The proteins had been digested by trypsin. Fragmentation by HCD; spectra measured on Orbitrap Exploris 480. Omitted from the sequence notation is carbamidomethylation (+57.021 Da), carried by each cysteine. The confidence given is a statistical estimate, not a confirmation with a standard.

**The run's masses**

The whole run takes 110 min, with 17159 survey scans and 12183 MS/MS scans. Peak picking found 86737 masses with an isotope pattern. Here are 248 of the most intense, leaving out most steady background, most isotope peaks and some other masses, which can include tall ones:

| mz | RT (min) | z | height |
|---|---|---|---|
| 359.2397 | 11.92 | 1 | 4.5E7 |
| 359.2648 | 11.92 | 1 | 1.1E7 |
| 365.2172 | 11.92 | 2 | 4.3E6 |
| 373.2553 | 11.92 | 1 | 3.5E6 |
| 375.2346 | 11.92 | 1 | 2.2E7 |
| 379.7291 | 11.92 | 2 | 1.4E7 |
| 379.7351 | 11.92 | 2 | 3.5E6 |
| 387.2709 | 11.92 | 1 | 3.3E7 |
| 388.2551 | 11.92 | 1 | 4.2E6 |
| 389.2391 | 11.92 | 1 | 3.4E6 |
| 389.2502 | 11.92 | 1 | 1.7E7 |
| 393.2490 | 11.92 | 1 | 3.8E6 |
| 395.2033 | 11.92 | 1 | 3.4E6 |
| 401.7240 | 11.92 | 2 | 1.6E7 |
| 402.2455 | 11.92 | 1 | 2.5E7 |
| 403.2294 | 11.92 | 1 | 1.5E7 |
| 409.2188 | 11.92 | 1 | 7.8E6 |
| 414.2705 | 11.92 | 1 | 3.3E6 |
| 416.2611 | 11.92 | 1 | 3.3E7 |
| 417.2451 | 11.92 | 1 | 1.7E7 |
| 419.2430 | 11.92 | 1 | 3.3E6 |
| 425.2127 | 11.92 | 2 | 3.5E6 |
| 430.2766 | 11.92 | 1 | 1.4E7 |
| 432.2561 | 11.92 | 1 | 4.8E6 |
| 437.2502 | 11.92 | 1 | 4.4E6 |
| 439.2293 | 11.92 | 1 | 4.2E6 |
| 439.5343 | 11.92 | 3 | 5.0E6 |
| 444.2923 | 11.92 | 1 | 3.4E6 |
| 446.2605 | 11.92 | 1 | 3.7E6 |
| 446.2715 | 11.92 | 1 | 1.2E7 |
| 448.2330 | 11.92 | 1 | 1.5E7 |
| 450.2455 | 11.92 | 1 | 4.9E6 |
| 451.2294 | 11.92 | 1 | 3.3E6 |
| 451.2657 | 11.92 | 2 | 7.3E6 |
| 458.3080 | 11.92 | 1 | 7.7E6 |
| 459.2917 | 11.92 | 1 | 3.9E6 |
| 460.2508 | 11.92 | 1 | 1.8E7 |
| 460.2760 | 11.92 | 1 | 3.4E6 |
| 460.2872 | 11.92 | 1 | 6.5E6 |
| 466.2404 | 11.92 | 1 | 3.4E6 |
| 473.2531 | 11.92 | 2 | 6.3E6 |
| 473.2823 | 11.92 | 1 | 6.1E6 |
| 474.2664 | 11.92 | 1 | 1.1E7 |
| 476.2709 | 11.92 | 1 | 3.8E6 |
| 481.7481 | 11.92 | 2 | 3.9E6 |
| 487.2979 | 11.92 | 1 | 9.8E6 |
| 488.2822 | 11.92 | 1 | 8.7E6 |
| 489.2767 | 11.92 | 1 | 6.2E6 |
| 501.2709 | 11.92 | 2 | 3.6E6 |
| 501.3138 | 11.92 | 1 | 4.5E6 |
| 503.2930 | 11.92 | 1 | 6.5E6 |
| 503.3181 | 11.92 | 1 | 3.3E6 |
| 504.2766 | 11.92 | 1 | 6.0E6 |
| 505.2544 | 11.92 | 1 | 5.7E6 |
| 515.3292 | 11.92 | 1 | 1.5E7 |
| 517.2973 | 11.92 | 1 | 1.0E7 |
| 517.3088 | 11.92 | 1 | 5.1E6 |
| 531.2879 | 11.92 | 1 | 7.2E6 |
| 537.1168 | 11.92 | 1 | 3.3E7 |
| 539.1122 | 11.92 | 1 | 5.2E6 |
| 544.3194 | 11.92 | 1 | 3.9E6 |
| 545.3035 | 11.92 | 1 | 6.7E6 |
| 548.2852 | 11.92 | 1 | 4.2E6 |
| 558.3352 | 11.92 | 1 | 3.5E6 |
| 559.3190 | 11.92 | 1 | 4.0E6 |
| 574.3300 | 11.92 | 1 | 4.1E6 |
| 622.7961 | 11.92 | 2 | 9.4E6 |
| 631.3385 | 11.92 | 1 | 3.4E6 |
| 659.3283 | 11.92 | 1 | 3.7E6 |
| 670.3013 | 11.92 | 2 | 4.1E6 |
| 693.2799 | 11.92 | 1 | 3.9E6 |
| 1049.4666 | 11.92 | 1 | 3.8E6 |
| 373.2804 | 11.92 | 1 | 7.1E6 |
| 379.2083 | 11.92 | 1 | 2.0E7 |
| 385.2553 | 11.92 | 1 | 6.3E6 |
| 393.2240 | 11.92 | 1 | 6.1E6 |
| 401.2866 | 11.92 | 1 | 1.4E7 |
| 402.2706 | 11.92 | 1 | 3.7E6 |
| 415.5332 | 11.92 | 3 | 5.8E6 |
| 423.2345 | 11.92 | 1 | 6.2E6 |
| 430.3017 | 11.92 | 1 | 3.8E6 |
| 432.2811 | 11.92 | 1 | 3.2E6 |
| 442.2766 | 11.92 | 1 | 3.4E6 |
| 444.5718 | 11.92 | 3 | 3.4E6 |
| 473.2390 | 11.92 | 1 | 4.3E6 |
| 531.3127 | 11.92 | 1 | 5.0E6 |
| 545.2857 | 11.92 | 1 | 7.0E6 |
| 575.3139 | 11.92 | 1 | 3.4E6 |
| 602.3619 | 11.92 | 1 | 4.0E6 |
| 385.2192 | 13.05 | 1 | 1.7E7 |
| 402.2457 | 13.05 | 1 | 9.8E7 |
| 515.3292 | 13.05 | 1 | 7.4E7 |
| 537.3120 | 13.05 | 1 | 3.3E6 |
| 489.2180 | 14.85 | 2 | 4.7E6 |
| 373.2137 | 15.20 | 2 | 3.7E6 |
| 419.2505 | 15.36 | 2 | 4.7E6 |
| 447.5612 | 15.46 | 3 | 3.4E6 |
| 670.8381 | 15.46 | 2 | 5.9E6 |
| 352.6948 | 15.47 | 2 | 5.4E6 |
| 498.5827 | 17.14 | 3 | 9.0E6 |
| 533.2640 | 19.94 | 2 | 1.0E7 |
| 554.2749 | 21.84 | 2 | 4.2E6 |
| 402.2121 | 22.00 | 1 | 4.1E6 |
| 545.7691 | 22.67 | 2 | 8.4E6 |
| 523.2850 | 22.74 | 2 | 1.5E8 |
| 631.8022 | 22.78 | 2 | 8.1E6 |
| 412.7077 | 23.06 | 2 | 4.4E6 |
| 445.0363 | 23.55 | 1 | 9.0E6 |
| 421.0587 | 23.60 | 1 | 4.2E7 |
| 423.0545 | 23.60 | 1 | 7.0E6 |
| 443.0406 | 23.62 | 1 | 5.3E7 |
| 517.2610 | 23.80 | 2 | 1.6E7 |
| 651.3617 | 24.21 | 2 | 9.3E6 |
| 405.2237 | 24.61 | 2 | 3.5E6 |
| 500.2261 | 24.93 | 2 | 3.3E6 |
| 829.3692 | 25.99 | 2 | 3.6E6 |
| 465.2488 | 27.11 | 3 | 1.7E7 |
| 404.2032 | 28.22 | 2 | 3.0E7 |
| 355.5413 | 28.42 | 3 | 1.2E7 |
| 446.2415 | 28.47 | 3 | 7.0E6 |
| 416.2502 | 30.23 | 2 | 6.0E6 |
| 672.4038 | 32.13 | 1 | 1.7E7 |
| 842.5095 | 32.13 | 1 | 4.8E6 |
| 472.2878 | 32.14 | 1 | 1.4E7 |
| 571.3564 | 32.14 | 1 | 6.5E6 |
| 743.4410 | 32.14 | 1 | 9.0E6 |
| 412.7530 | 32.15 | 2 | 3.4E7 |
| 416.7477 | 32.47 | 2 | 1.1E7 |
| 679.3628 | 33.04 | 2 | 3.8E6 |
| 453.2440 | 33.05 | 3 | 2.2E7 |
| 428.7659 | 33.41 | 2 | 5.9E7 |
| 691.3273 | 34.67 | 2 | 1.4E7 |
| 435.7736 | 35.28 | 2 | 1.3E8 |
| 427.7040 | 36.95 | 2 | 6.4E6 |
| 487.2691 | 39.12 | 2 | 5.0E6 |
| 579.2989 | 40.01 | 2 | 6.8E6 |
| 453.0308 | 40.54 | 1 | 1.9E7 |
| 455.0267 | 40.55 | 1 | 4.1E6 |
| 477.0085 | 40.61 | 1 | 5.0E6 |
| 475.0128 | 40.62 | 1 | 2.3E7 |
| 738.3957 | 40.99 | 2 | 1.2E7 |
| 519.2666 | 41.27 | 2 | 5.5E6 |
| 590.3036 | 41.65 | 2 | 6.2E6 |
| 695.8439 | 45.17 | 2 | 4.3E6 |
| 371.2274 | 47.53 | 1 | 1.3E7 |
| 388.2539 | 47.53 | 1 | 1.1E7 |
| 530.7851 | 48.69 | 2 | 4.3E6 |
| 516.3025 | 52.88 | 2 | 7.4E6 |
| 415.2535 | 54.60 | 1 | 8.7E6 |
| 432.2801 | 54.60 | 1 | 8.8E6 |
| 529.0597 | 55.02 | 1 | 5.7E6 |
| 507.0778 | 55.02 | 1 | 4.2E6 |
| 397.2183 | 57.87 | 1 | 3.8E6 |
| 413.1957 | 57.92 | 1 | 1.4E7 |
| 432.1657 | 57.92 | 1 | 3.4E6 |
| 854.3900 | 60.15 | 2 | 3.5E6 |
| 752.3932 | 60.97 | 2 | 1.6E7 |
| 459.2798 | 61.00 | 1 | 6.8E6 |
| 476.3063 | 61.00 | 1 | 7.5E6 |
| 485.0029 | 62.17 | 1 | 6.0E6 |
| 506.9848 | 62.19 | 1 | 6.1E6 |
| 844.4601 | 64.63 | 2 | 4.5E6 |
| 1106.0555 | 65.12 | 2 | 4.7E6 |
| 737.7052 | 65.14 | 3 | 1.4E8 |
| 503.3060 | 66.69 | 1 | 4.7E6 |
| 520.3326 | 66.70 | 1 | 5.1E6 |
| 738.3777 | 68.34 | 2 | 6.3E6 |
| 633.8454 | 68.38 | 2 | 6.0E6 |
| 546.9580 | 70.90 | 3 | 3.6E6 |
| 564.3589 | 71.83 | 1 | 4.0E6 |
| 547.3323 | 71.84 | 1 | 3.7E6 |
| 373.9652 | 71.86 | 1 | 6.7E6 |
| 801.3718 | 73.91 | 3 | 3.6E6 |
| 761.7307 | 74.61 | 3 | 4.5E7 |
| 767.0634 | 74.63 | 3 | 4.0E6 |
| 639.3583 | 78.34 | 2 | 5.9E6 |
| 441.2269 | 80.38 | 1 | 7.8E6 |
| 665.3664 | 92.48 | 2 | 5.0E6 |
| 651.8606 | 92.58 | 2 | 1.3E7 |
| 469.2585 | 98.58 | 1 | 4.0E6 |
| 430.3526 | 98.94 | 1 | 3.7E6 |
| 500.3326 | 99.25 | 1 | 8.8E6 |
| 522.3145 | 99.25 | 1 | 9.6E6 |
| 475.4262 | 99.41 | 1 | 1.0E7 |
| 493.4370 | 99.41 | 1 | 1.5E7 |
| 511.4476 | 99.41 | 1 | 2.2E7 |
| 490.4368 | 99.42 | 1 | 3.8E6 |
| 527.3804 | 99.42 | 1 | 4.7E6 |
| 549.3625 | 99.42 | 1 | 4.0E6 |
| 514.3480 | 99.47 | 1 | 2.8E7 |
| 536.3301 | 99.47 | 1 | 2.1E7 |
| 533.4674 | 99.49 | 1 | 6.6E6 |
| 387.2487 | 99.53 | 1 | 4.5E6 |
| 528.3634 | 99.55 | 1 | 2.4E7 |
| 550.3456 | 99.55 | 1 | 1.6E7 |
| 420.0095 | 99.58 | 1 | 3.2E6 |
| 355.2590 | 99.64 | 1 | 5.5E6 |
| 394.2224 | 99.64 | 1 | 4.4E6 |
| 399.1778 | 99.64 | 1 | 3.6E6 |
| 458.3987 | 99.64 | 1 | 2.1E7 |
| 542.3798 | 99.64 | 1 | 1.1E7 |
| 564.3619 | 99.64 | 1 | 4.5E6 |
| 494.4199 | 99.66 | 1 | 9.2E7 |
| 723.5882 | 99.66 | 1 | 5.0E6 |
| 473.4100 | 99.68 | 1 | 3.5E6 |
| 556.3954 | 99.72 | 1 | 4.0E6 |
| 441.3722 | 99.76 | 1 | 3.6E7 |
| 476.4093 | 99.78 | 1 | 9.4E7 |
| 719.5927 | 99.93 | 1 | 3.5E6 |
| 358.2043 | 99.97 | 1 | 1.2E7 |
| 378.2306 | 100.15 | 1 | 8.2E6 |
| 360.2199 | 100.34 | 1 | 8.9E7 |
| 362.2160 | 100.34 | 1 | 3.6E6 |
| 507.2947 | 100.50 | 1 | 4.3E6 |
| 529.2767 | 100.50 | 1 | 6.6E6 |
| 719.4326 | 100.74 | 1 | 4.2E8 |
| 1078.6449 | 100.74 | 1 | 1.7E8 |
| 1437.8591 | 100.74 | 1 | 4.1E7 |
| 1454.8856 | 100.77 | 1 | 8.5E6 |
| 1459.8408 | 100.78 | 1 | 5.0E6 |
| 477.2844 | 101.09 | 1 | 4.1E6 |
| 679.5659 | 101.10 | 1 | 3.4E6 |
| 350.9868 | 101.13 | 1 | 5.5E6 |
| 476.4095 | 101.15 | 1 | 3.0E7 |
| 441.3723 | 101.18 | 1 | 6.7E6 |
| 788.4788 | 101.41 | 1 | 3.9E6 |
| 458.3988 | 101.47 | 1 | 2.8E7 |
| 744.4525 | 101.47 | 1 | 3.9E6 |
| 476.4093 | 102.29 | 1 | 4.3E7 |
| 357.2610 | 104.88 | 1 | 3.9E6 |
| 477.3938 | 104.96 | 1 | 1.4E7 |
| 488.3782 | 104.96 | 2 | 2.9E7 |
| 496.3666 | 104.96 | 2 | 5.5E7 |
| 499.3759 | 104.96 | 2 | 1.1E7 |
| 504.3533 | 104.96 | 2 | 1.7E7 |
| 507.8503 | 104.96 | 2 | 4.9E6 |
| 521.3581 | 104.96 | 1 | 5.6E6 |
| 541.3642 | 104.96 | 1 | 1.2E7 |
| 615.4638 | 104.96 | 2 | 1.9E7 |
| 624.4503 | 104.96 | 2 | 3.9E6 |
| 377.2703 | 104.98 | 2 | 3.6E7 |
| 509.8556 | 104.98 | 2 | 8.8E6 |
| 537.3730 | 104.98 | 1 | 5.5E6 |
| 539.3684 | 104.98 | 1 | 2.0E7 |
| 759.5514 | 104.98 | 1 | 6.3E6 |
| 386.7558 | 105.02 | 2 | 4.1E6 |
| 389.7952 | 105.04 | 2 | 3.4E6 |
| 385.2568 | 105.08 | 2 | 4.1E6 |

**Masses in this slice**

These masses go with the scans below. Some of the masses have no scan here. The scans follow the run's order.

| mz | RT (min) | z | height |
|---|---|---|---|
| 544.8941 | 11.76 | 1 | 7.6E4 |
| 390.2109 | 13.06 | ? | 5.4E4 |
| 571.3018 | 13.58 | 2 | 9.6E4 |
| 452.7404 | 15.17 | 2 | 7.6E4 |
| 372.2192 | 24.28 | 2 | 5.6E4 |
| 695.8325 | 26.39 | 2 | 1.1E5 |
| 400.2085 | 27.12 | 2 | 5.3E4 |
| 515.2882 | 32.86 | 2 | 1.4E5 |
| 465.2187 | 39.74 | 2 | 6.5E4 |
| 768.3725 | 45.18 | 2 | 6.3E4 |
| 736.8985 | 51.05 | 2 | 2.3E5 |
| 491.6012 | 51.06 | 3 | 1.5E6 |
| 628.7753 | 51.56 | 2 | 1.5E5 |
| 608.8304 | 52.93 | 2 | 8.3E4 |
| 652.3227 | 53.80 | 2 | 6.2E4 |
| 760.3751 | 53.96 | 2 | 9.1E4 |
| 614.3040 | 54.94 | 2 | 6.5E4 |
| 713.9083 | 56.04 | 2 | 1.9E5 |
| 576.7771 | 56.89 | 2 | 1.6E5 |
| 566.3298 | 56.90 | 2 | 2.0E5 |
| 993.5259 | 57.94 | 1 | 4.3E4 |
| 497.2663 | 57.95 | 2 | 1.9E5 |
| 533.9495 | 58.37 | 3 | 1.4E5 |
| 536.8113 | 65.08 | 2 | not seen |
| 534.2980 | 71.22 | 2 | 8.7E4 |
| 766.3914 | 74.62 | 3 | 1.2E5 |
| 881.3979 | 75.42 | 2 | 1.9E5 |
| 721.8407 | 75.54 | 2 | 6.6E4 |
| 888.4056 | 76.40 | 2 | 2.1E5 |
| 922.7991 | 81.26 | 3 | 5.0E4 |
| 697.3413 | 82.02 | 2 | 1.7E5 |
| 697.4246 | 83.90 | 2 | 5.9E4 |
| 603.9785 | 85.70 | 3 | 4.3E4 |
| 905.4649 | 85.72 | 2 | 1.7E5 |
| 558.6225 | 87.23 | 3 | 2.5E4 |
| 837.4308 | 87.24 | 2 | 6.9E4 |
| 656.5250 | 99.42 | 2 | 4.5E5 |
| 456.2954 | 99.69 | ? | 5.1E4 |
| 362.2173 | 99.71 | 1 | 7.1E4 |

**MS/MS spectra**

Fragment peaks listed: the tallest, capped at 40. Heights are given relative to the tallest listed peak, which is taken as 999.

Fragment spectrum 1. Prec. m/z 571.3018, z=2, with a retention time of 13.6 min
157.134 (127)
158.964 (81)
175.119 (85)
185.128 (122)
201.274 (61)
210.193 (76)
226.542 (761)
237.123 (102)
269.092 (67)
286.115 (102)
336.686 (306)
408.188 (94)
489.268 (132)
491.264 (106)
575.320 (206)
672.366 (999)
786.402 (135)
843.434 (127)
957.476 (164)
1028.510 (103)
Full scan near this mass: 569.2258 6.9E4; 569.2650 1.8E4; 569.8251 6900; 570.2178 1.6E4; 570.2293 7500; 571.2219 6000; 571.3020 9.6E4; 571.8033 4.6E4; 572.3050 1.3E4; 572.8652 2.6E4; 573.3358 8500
Leading candidate: not identified

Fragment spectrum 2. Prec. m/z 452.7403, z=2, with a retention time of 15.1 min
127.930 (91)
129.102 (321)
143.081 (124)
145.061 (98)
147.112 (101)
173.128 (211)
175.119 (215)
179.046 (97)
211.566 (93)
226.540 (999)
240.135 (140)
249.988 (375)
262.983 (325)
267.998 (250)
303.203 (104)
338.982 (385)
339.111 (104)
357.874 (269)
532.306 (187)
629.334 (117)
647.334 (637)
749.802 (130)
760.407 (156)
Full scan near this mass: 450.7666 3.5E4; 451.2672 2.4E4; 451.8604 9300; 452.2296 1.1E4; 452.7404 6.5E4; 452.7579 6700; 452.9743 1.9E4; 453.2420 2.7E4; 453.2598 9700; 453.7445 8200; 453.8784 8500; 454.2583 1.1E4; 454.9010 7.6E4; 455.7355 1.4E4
Leading candidate: not identified

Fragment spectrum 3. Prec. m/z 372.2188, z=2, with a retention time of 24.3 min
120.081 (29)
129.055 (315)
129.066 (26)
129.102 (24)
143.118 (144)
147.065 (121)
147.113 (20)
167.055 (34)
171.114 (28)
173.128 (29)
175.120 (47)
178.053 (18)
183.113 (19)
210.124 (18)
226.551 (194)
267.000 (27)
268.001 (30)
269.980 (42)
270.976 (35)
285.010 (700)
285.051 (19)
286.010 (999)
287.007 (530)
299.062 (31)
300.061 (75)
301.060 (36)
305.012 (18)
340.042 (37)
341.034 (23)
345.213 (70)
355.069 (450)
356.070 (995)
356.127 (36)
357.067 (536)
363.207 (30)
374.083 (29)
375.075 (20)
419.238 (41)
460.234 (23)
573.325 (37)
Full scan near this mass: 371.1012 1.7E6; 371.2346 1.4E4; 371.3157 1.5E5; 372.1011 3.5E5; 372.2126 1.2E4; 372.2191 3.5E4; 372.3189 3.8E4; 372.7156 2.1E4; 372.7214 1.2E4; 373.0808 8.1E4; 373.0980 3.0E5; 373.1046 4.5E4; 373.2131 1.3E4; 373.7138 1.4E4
Leading candidate: no reliable match

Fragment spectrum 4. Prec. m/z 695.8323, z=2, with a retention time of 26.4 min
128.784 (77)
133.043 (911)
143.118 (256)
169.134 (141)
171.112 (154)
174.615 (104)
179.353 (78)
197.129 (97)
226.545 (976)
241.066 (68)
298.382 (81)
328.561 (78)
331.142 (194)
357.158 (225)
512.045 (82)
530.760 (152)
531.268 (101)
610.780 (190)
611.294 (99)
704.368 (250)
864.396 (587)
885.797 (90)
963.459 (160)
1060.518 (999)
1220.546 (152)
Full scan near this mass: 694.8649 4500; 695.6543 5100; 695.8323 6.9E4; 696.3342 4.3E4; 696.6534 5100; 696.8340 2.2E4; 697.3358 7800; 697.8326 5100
Leading candidate: AVCPVCSTNLNR (high, 90%)
Matched peaks:
| m/z | ion |
|---|---|
| 704.368 | y6 |
| 864.396 | y7 |
| 963.459 | y8 |
| 1060.518 | y9 |
| 530.760 | y9(2+) |
| 1220.546 | y10 |
| 610.780 | y10(2+) |
| 171.112 | b2 |
| 331.142 | b3 |
| 143.118 | a2 |
| 169.134 | PV-CO internal |
| 197.129 | PV internal |
| 357.158 | VCP internal |
| 133.043 | imm(C(cam)) |

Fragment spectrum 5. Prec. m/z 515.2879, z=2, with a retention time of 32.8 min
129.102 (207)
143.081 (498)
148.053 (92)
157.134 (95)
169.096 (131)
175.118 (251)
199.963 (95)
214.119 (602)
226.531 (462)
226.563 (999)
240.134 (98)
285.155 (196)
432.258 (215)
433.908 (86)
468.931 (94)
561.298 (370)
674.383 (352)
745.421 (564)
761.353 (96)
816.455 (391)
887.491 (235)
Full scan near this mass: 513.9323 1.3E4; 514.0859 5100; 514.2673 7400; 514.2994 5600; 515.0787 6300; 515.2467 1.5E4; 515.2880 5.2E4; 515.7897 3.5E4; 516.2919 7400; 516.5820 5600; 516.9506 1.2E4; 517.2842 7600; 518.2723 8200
Leading candidate: AAAAALEGISR (very high, 99%)
Matched peaks:
| m/z | ion |
|---|---|
| 175.118 | y1 |
| 432.258 | y4 |
| 561.298 | y5 |
| 674.383 | y6 |
| 745.421 | y7 |
| 816.455 | y8 |
| 887.491 | y9 |
| 143.081 | b2 |
| 214.119 | b3 |
| 285.155 | b4 |

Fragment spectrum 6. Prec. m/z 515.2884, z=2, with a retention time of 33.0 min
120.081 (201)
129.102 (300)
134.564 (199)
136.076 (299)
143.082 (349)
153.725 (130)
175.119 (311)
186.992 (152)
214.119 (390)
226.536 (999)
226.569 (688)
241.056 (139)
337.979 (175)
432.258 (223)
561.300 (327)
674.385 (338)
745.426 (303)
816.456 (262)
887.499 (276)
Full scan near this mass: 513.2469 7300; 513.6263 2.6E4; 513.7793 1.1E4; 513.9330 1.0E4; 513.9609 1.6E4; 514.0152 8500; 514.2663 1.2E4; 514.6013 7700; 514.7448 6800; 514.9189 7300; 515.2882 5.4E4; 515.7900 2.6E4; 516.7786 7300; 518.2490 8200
The same precursor as scan 5 and at about the same time. Recurring here: scan 5's b3, y1, y4, y5, y6, y7, y8 and y9.
Leading candidate: AAAAALEGISR (very high, 99%)
Matched peaks:
| m/z | ion |
|---|---|
| 175.119 | y1 |
| 432.258 | y4 |
| 561.300 | y5 |
| 674.385 | y6 |
| 745.426 | y7 |
| 816.456 | y8 |
| 887.499 | y9 |
| 143.082 | b2 |
| 214.119 | b3 |

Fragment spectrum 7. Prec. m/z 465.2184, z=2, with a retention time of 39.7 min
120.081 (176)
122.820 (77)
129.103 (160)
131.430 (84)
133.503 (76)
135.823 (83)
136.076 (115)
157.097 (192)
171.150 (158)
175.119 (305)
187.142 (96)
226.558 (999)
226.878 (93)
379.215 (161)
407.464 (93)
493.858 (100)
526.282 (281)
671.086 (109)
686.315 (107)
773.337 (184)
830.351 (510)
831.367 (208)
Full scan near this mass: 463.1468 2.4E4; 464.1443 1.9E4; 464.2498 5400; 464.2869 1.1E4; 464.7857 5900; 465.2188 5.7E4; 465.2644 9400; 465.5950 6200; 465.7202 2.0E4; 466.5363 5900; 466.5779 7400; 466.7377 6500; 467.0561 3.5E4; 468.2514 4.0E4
Leading candidate: VGSCFGFR (very high, 99%)
Matched peaks:
| m/z | ion |
|---|---|
| 175.119 | y1 |
| 379.215 | y3 |
| 526.282 | y4 |
| 686.315 | y5 |
| 773.337 | y6 |
| 830.351 | y7 |
| 157.097 | b2 |
| 129.103 | a2 |
| 120.081 | imm(F) |

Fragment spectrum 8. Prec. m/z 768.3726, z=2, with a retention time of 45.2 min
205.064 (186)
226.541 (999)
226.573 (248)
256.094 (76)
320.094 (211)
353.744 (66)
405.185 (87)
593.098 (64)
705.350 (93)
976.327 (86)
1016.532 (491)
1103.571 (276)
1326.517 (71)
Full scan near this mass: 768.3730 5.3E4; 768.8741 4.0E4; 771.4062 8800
Leading candidate: M[+15.9949]GDISPLTGSSGEIR (high, 90%)
Matched peaks:
| m/z | ion |
|---|---|
| 705.350 | y7 |
| 1016.532 | y10 |
| 1103.571 | y11 |
| 205.064 | b2 |
| 320.094 | b3 |
| 256.094 | b3-CH4SO |

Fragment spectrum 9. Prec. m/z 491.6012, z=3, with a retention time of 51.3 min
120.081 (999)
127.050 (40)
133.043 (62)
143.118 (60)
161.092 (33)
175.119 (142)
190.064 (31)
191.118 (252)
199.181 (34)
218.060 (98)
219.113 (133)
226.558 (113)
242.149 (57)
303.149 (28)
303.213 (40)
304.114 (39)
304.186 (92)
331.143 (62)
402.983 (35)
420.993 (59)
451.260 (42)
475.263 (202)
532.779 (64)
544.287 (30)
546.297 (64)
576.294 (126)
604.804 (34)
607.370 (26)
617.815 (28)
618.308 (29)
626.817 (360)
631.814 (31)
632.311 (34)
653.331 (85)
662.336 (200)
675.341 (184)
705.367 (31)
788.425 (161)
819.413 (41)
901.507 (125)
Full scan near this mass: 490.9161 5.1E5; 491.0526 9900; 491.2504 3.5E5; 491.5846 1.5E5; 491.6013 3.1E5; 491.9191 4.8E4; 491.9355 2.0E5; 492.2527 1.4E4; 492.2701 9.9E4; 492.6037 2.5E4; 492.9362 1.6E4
Leading candidate: AVCQLLVDAGASLR (high, 90%)
Matched peaks:
| m/z | ion |
|---|---|
| 175.119 | y1 |
| 788.425 | y8 |
| 901.507 | y9 |
| 451.260 | y9(2+) |
| 331.143 | b3 |
| 143.118 | a2 |
| 303.149 | a3 |
| 133.043 | imm(C(cam)) |

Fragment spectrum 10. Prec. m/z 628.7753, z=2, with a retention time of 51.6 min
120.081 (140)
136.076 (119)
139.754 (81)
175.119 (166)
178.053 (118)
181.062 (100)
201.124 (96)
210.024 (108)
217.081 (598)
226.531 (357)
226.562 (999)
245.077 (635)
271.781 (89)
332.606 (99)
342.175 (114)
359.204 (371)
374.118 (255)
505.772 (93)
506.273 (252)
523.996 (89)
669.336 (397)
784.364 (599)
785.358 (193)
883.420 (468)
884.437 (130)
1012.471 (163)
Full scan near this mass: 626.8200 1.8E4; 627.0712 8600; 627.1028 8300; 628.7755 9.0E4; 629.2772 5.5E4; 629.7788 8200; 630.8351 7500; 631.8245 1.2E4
Leading candidate: DEEVN[+0.9840]YFPSR (very high, 99%)
Matched peaks:
| m/z | ion |
|---|---|
| 175.119 | y1 |
| 359.204 | y3 |
| 506.273 | y4 |
| 669.336 | y5 |
| 784.364 | y6 |
| 1012.471 | y8 |
| 245.077 | b2 |
| 374.118 | b3 |
| 342.175 | y3-NH3 |
| 217.081 | a2 |
| 120.081 | imm(F) |
| 136.076 | imm(Y) |

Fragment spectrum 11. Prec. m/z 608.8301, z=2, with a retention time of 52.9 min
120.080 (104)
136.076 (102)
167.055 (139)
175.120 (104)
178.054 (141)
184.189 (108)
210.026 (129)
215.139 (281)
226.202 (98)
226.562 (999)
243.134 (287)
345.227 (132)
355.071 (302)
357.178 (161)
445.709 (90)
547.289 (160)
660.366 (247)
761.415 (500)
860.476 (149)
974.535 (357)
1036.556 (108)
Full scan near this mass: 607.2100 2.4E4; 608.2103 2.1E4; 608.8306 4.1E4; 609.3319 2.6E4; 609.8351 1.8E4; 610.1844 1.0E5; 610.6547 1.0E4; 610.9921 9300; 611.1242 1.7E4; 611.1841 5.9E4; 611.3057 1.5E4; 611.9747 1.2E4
Leading candidate: LENVTISDLGR (very high, 99%)
Matched peaks:
| m/z | ion |
|---|---|
| 175.120 | y1 |
| 345.227 | y3 |
| 547.289 | y5 |
| 660.366 | y6 |
| 761.415 | y7 |
| 860.476 | y8 |
| 974.535 | y9 |
| 243.134 | b2 |
| 357.178 | b3 |
| 215.139 | a2 |

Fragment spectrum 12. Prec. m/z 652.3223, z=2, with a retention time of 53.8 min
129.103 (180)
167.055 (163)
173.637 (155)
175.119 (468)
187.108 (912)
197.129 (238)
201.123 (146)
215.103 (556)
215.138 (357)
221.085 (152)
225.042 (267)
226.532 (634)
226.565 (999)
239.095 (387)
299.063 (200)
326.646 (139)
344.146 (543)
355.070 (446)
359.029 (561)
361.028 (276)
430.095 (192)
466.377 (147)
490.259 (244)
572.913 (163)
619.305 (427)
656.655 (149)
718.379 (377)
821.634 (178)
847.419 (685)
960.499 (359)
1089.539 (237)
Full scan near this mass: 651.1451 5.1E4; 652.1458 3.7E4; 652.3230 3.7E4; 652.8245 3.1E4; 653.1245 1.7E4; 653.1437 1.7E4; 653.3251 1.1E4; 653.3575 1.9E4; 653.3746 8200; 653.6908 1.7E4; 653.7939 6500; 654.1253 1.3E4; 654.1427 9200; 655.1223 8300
Leading candidate: DVEIEVETVDR (very high, 99%)
Matched peaks:
| m/z | ion |
|---|---|
| 175.119 | y1 |
| 490.259 | y4 |
| 619.305 | y5 |
| 718.379 | y6 |
| 847.419 | y7 |
| 960.499 | y8 |
| 1089.539 | y9 |
| 215.103 | b2 |
| 344.146 | b3 |
| 187.108 | a2 |
| 201.123 | TV internal |

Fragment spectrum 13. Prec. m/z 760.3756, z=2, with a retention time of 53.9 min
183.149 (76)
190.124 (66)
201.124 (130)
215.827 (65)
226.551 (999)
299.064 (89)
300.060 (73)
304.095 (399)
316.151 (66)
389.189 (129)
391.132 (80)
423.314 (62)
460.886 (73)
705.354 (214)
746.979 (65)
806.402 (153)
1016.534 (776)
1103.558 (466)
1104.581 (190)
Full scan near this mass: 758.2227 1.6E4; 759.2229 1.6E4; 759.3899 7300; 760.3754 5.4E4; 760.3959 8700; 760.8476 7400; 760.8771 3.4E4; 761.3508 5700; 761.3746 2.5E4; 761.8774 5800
Against scan 8, this peptide measures about 15.99 Da lighter. Shared peaks include that scan's y7, y10 and y11. Moved by the same mass: scan 8's b3 to 304.095.
Leading candidate: MGDISPLTGSSGEIR (high, 90%)
Matched peaks:
| m/z | ion |
|---|---|
| 705.354 | y7 |
| 806.402 | y8 |
| 1016.534 | y10 |
| 1103.558 | y11 |
| 304.095 | b3 |
| 201.124 | IS internal |
| 316.151 | DIS internal |

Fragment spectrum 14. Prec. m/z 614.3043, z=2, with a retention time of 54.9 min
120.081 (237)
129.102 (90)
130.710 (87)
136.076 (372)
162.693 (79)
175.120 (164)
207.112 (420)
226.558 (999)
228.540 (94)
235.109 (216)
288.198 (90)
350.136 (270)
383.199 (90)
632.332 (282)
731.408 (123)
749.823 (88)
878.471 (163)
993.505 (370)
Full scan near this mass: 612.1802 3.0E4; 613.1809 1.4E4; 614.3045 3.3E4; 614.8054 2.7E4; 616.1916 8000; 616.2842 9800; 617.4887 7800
Leading candidate: AYDFVSQEIR (high, 95%)
Matched peaks:
| m/z | ion |
|---|---|
| 175.120 | y1 |
| 632.332 | y5 |
| 731.408 | y6 |
| 878.471 | y7 |
| 993.505 | y8 |
| 235.109 | b2 |
| 350.136 | b3 |
| 207.112 | a2 |
| 120.081 | imm(F) |
| 136.076 | imm(Y) |

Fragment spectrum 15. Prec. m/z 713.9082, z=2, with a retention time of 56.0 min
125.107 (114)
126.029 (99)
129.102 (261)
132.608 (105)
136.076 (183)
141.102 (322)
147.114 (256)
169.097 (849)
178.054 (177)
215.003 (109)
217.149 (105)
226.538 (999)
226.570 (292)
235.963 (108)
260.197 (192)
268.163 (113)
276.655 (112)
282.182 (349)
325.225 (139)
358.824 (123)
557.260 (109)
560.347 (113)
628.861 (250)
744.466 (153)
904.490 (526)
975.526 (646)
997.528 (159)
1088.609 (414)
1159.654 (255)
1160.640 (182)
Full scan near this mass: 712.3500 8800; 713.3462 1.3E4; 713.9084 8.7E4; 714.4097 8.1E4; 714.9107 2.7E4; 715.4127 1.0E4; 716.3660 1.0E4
Leading candidate: LGPALACGNTIVLK (very high, 99%)
Matched peaks:
| m/z | ion |
|---|---|
| 147.114 | y1 |
| 260.197 | y2 |
| 744.466 | y7 |
| 904.490 | y8 |
| 975.526 | y9 |
| 1088.609 | y10 |
| 1159.654 | y11 |
| 628.861 | y12(2+) |
| 268.163 | b3 |
| 129.102 | y1-H2O |
| 282.182 | PAL internal |

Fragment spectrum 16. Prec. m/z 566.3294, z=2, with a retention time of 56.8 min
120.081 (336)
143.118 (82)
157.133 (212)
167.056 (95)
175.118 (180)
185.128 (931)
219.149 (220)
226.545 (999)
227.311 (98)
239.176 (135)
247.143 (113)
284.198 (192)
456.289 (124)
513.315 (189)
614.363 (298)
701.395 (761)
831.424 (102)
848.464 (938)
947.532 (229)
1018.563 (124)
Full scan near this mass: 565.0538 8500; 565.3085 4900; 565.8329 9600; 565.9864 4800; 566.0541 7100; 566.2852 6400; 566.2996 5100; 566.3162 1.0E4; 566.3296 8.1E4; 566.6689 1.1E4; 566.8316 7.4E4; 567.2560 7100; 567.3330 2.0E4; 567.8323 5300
Leading candidate: LAVFSTGPAIR (very high, 99%)
Matched peaks:
| m/z | ion |
|---|---|
| 175.118 | y1 |
| 456.289 | y4 |
| 513.315 | y5 |
| 614.363 | y6 |
| 701.395 | y7 |
| 848.464 | y8 |
| 947.532 | y9 |
| 1018.563 | y10 |
| 185.128 | b2 |
| 284.198 | b3 |
| 157.133 | a2 |
| 219.149 | VF-CO internal |
| 247.143 | VF internal |
| 120.081 | imm(F) |

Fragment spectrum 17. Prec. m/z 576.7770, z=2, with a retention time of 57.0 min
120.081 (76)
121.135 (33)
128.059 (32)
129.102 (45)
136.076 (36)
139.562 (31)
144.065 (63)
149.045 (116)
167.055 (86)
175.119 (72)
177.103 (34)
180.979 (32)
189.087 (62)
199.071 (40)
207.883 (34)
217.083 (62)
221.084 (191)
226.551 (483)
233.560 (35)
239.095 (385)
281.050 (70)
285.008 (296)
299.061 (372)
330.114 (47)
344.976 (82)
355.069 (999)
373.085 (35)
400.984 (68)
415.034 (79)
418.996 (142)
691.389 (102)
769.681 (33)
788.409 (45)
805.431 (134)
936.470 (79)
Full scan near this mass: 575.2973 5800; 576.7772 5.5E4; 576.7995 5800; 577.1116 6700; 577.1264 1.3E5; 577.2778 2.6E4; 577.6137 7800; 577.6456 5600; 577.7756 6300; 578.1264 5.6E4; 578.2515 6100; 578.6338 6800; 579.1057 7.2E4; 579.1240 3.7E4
Leading candidate: no peptide assigned

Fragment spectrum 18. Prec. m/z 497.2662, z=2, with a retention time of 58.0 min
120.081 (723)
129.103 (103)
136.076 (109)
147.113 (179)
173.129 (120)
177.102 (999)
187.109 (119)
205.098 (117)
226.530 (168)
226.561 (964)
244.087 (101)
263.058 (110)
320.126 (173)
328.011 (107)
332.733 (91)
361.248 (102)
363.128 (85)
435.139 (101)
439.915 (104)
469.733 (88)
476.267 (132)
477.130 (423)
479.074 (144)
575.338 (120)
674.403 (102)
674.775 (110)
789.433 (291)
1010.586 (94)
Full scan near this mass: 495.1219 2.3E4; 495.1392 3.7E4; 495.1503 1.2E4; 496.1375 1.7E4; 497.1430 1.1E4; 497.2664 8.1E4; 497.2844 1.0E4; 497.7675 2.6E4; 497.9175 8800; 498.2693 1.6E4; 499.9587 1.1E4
Leading candidate: GFDVVTVEK (very high, 99%)
Matched peaks:
| m/z | ion |
|---|---|
| 147.113 | y1 |
| 476.267 | y4 |
| 575.338 | y5 |
| 674.403 | y6 |
| 789.433 | y7 |
| 205.098 | b2 |
| 320.126 | b3 |
| 129.103 | y1-H2O |
| 177.102 | a2 |
| 120.081 | imm(F) |

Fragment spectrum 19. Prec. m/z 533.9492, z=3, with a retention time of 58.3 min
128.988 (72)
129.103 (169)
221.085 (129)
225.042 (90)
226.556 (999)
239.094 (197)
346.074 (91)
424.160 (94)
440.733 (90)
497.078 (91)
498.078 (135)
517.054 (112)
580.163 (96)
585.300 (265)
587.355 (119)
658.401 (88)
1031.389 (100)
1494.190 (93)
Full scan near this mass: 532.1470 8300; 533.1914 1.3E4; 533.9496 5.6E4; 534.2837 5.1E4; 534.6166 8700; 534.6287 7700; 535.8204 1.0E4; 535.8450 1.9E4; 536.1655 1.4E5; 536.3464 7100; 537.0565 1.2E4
Leading candidate: KKSN[+0.9840]SIAVADLHCR (low, 55%) or SHDTTSNTLAQLLAK (very low, 5%) or KKSNSIAVADLHCR selected as M+1 (very low, 5%) or anything else (very low, 35%)
Matched peaks for the leading candidate:
| m/z | ion |
|---|---|
| 585.300 | y4 |
| 129.103 | b2(2+) |

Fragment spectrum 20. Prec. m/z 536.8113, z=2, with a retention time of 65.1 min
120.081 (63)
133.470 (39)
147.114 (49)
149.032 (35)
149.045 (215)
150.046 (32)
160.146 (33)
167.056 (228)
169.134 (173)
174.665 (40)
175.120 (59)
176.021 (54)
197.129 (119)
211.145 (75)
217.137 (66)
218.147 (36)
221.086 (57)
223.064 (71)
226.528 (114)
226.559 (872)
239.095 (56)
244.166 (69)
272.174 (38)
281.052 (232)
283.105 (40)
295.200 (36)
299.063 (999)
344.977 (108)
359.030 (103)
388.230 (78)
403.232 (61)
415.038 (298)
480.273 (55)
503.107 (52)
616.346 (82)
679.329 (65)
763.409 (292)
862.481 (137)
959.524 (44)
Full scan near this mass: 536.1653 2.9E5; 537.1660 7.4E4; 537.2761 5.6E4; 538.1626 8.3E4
Leading candidate: IPVFLDGGVR (high, 95%)
Matched peaks:
| m/z | ion |
|---|---|
| 175.120 | y1 |
| 388.230 | y4 |
| 616.346 | y6 |
| 763.409 | y7 |
| 862.481 | y8 |
| 959.524 | y9 |
| 480.273 | y9(2+) |
| 211.145 | b2 |
| 120.081 | imm(F) |

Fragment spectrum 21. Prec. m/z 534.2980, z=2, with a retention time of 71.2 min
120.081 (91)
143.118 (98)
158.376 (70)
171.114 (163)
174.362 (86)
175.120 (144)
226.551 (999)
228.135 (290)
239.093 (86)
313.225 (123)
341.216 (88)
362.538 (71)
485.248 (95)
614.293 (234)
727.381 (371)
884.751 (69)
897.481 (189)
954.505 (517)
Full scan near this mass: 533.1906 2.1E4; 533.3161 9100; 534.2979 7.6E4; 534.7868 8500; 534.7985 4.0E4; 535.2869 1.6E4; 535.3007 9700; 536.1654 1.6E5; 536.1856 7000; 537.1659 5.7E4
Leading candidate: LGGLIEFYR (very high, 99%)
Matched peaks:
| m/z | ion |
|---|---|
| 175.120 | y1 |
| 485.248 | y3 |
| 614.293 | y4 |
| 727.381 | y5 |
| 897.481 | y7 |
| 954.505 | y8 |
| 171.114 | b2 |
| 228.135 | b3 |
| 341.216 | b4 |
| 143.118 | a2 |
| 313.225 | a4 |
| 120.081 | imm(F) |

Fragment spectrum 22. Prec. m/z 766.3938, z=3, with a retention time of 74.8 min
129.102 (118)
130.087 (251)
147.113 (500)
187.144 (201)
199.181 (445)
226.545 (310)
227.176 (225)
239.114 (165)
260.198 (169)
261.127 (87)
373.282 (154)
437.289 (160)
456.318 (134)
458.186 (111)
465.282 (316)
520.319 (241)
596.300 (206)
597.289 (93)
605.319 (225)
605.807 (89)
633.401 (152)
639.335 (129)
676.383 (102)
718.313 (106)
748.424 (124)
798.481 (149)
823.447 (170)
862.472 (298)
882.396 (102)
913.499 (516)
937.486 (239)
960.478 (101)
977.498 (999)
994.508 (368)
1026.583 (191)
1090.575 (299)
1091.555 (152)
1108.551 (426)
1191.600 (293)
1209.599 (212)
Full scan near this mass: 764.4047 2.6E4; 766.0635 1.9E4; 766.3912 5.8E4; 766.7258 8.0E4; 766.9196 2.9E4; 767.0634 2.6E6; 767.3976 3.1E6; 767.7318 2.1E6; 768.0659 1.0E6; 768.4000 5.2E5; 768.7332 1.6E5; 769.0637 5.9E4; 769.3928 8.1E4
Leading candidate: NGILASPQSAPGNLDNSKSGEIK (high, 90%)
Matched peaks:
| m/z | ion |
|---|---|
| 147.113 | y1 |
| 260.198 | y2 |
| 748.424 | y7 |
| 862.472 | y8 |
| 977.498 | y9 |
| 1090.575 | y10 |
| 129.102 | y1-H2O |
| 130.087 | y1-NH3 |
| 960.478 | y9-NH3 |
Probable second peptide in the scan: IITHPNFNGNTLDNDIM[+15.9949]LIK, 3+, precursor 767.06. Ions: b2 227.176, y3 373.282, b4 465.282, y4 520.319, y5 633.401, b6 676.383, b7 823.447, b8 937.486, b9 994.508, b10 1108.551, b11 1209.599

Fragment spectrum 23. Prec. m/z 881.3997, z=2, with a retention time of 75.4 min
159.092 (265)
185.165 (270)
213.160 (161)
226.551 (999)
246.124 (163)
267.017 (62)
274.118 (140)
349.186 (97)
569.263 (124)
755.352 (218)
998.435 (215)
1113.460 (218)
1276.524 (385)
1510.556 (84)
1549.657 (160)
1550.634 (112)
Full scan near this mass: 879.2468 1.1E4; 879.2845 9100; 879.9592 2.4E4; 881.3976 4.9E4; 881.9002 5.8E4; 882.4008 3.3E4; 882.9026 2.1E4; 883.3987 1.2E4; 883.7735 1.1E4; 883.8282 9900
Leading candidate: LVSWYDNEWGYSSR (very high, 99%)
Matched peaks:
| m/z | ion |
|---|---|
| 349.186 | y3 |
| 569.263 | y5 |
| 755.352 | y6 |
| 998.435 | y8 |
| 1113.460 | y9 |
| 1276.524 | y10 |
| 1549.657 | y12 |
| 213.160 | b2 |
| 185.165 | a2 |
| 246.124 | SW-CO internal |
| 274.118 | SW internal |
| 159.092 | imm(W) |

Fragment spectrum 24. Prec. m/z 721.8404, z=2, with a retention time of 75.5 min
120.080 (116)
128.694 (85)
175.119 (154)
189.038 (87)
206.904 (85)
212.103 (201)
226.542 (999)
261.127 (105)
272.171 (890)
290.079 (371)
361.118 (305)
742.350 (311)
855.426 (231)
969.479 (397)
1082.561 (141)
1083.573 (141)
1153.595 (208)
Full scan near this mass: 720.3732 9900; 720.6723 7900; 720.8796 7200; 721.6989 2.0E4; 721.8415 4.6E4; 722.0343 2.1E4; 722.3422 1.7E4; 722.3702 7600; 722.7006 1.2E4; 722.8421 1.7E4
Leading candidate: CEALNISGEFFR (very high, 99%)
Matched peaks:
| m/z | ion |
|---|---|
| 175.119 | y1 |
| 742.350 | y6 |
| 855.426 | y7 |
| 969.479 | y8 |
| 1082.561 | y9 |
| 1153.595 | y10 |
| 290.079 | b2 |
| 361.118 | b3 |
| 120.080 | imm(F) |
| 1083.573 | y9 iso1 |

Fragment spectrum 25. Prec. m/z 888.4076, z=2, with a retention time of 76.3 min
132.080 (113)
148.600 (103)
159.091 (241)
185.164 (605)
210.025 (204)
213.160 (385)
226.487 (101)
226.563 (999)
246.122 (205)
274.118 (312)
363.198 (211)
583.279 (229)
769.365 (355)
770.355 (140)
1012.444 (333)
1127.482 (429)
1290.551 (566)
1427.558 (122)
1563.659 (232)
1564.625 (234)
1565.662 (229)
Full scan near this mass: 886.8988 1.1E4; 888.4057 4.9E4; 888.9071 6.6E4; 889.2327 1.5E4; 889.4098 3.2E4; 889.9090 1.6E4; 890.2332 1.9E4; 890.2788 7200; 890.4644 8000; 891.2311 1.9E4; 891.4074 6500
Relative to scan 23, the neutral mass is about 14.02 Da heavier. Recurring here: scan 23's b2. Shifted by that mass: scan 23's y3 to 363.198, y5 to 583.279, y6 to 769.365, y8 to 1012.444, y9 to 1127.482.
Leading candidate: LVSWYDNEWGYSSR[+14.0157] (high, 85%) or anything else (very low, 15%)
Matched peaks:
| m/z | ion |
|---|---|
| 363.198 | y3 |
| 583.279 | y5 |
| 769.365 | y6 |
| 1012.444 | y8 |
| 1127.482 | y9 |
| 1290.551 | y10 |
| 1563.659 | y12 |
| 213.160 | b2 |
| 185.164 | a2 |
| 246.122 | SW-CO internal |
| 274.118 | SW internal |
| 159.091 | imm(W) |

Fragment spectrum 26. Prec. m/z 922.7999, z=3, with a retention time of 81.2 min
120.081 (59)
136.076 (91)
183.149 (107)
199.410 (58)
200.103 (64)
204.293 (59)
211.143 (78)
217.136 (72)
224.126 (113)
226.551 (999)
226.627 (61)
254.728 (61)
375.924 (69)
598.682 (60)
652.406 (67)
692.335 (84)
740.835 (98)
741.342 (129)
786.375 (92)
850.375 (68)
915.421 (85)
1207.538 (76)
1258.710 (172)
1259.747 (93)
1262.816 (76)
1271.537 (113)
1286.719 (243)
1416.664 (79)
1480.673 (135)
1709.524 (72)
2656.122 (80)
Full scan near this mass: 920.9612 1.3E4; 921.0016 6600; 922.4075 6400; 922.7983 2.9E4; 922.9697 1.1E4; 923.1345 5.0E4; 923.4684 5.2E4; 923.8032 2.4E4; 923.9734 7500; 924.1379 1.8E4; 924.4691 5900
Leading candidate: no reliable match

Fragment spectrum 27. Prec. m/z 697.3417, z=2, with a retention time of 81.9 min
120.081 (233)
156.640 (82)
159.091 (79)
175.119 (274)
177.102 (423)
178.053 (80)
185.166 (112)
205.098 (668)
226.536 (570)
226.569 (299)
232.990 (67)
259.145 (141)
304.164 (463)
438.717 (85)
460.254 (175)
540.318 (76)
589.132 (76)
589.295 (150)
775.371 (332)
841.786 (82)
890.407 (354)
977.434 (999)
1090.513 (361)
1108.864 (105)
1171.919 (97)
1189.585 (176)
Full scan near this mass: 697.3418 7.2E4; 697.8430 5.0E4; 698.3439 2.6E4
Leading candidate: GFVLSDWEGLDR (low, 55%) or GFLVSDWEGLDR (very low, 20%) or anything else (very low, 25%)
These differ by one swap of neighbours.
Matched peaks for the leading candidate:
| m/z | ion |
|---|---|
| 175.119 | y1 |
| 460.254 | y4 |
| 589.295 | y5 |
| 775.371 | y6 |
| 890.407 | y7 |
| 977.434 | y8 |
| 1090.513 | y9 |
| 1189.585 | y10 |
| 205.098 | b2 |
| 304.164 | b3 |
| 177.102 | a2 |
| 120.081 | imm(F) |
| 159.091 | imm(W) |

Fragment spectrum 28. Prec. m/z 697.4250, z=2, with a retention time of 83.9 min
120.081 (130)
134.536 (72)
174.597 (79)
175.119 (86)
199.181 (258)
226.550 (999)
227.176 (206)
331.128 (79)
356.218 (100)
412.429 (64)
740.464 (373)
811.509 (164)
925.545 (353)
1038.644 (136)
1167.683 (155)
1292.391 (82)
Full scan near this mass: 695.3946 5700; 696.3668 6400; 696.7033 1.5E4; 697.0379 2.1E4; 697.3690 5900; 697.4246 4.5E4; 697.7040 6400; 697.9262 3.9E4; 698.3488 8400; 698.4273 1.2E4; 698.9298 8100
Leading candidate: LLELNAPEIIIR (very high, 99%)
Matched peaks:
| m/z | ion |
|---|---|
| 175.119 | y1 |
| 740.464 | y6 |
| 811.509 | y7 |
| 925.545 | y8 |
| 1038.644 | y9 |
| 1167.683 | y10 |
| 227.176 | b2 |
| 356.218 | b3 |
| 199.181 | a2 |

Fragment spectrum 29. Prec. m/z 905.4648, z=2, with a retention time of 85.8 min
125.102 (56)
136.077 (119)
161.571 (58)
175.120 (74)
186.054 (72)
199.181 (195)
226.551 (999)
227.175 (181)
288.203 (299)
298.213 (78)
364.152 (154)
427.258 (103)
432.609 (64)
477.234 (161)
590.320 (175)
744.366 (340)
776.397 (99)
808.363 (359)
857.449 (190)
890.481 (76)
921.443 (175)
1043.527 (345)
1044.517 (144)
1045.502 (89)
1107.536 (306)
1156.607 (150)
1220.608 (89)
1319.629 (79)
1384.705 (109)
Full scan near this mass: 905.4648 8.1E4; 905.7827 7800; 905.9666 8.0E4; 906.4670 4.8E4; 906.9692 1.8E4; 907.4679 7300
Leading candidate: IIAEYIWIGGSGM[+15.9949]DIR (very high, 99%)
Matched peaks:
| m/z | ion |
|---|---|
| 175.120 | y1 |
| 288.203 | y2 |
| 808.363 | y8 |
| 921.443 | y9 |
| 1107.536 | y10 |
| 1220.608 | y11 |
| 227.175 | b2 |
| 298.213 | b3 |
| 427.258 | b4 |
| 590.320 | b5 |
| 744.366 | y8-CH4SO |
| 857.449 | y9-CH4SO |
| 1043.527 | y10-CH4SO |
| 1156.607 | y11-CH4SO |
| 199.181 | a2 |
| 364.152 | AEY internal |
| 477.234 | IAEY internal |
| 136.077 | imm(Y) |

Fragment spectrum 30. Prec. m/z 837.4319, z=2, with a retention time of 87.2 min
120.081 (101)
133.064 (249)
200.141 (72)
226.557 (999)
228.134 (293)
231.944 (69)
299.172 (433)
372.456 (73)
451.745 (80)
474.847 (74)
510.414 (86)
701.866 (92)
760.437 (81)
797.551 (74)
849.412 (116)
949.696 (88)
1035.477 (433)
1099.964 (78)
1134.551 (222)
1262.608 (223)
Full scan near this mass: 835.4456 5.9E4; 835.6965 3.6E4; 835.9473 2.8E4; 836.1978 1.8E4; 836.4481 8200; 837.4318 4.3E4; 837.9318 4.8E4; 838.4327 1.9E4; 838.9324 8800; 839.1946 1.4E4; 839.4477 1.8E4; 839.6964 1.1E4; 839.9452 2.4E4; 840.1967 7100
Leading candidate: LNAIQVGETAEEMLR (high, 90%)
Matched peaks:
| m/z | ion |
|---|---|
| 849.412 | y7 |
| 1035.477 | y9 |
| 1134.551 | y10 |
| 1262.608 | y11 |
| 228.134 | b2 |
| 299.172 | b3 |
| 200.141 | a2 |

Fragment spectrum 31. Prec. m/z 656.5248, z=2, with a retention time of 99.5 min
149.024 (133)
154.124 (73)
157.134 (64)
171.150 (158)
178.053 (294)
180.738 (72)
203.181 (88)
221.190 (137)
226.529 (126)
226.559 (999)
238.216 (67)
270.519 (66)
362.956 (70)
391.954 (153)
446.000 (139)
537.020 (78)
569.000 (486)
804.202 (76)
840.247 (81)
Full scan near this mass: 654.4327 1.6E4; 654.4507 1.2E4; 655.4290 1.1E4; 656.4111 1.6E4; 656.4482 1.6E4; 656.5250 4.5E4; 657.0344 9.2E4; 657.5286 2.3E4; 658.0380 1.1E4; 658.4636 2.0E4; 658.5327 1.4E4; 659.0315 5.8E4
Leading candidate: no confident match

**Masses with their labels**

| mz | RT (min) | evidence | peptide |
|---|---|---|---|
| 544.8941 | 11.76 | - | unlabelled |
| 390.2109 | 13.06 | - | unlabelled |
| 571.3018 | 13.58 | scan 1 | unlabelled |
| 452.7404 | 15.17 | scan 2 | unlabelled |
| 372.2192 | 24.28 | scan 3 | unlabelled |
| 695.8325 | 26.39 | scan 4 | AVCPVCSTNLNR |
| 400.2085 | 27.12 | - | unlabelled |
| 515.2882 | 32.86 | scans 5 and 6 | AAAAALEGISR |
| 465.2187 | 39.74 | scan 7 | VGSCFGFR |
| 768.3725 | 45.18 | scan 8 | M[+15.9949]GDISPLTGSSGEIR |
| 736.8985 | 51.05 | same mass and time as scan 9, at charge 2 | AVCQLLVDAGASLR |
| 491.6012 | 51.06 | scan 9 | AVCQLLVDAGASLR |
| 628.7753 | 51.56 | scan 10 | DEEVN[+0.9840]YFPSR |
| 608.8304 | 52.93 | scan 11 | LENVTISDLGR |
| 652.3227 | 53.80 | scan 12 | DVEIEVETVDR |
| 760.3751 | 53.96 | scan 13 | MGDISPLTGSSGEIR |
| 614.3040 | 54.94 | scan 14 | AYDFVSQEIR |
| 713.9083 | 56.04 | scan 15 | LGPALACGNTIVLK |
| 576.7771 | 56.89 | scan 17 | unlabelled |
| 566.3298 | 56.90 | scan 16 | LAVFSTGPAIR |
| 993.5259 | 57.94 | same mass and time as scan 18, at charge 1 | GFDVVTVEK |
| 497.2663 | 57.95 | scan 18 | GFDVVTVEK |
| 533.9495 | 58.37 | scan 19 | KKSN[+0.9840]SIAVADLHCR (uncertain) |
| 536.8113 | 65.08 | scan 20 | IPVFLDGGVR |
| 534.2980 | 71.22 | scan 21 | LGGLIEFYR |
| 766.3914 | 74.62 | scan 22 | NGILASPQSAPGNLDNSKSGEIK |
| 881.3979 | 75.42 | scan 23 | LVSWYDNEWGYSSR |
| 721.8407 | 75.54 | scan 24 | CEALNISGEFFR |
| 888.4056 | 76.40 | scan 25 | LVSWYDNEWGYSSR[+14.0157] |
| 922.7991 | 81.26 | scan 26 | unlabelled |
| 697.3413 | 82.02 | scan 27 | GFVLSDWEGLDR (uncertain) |
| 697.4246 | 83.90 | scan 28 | LLELNAPEIIIR |
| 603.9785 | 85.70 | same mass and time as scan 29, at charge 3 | IIAEYIWIGGSGM[+15.9949]DIR |
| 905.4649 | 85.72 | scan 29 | IIAEYIWIGGSGM[+15.9949]DIR |
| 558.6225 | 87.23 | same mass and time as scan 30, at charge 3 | LNAIQVGETAEEMLR |
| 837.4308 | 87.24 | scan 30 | LNAIQVGETAEEMLR |
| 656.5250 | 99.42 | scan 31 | unlabelled |
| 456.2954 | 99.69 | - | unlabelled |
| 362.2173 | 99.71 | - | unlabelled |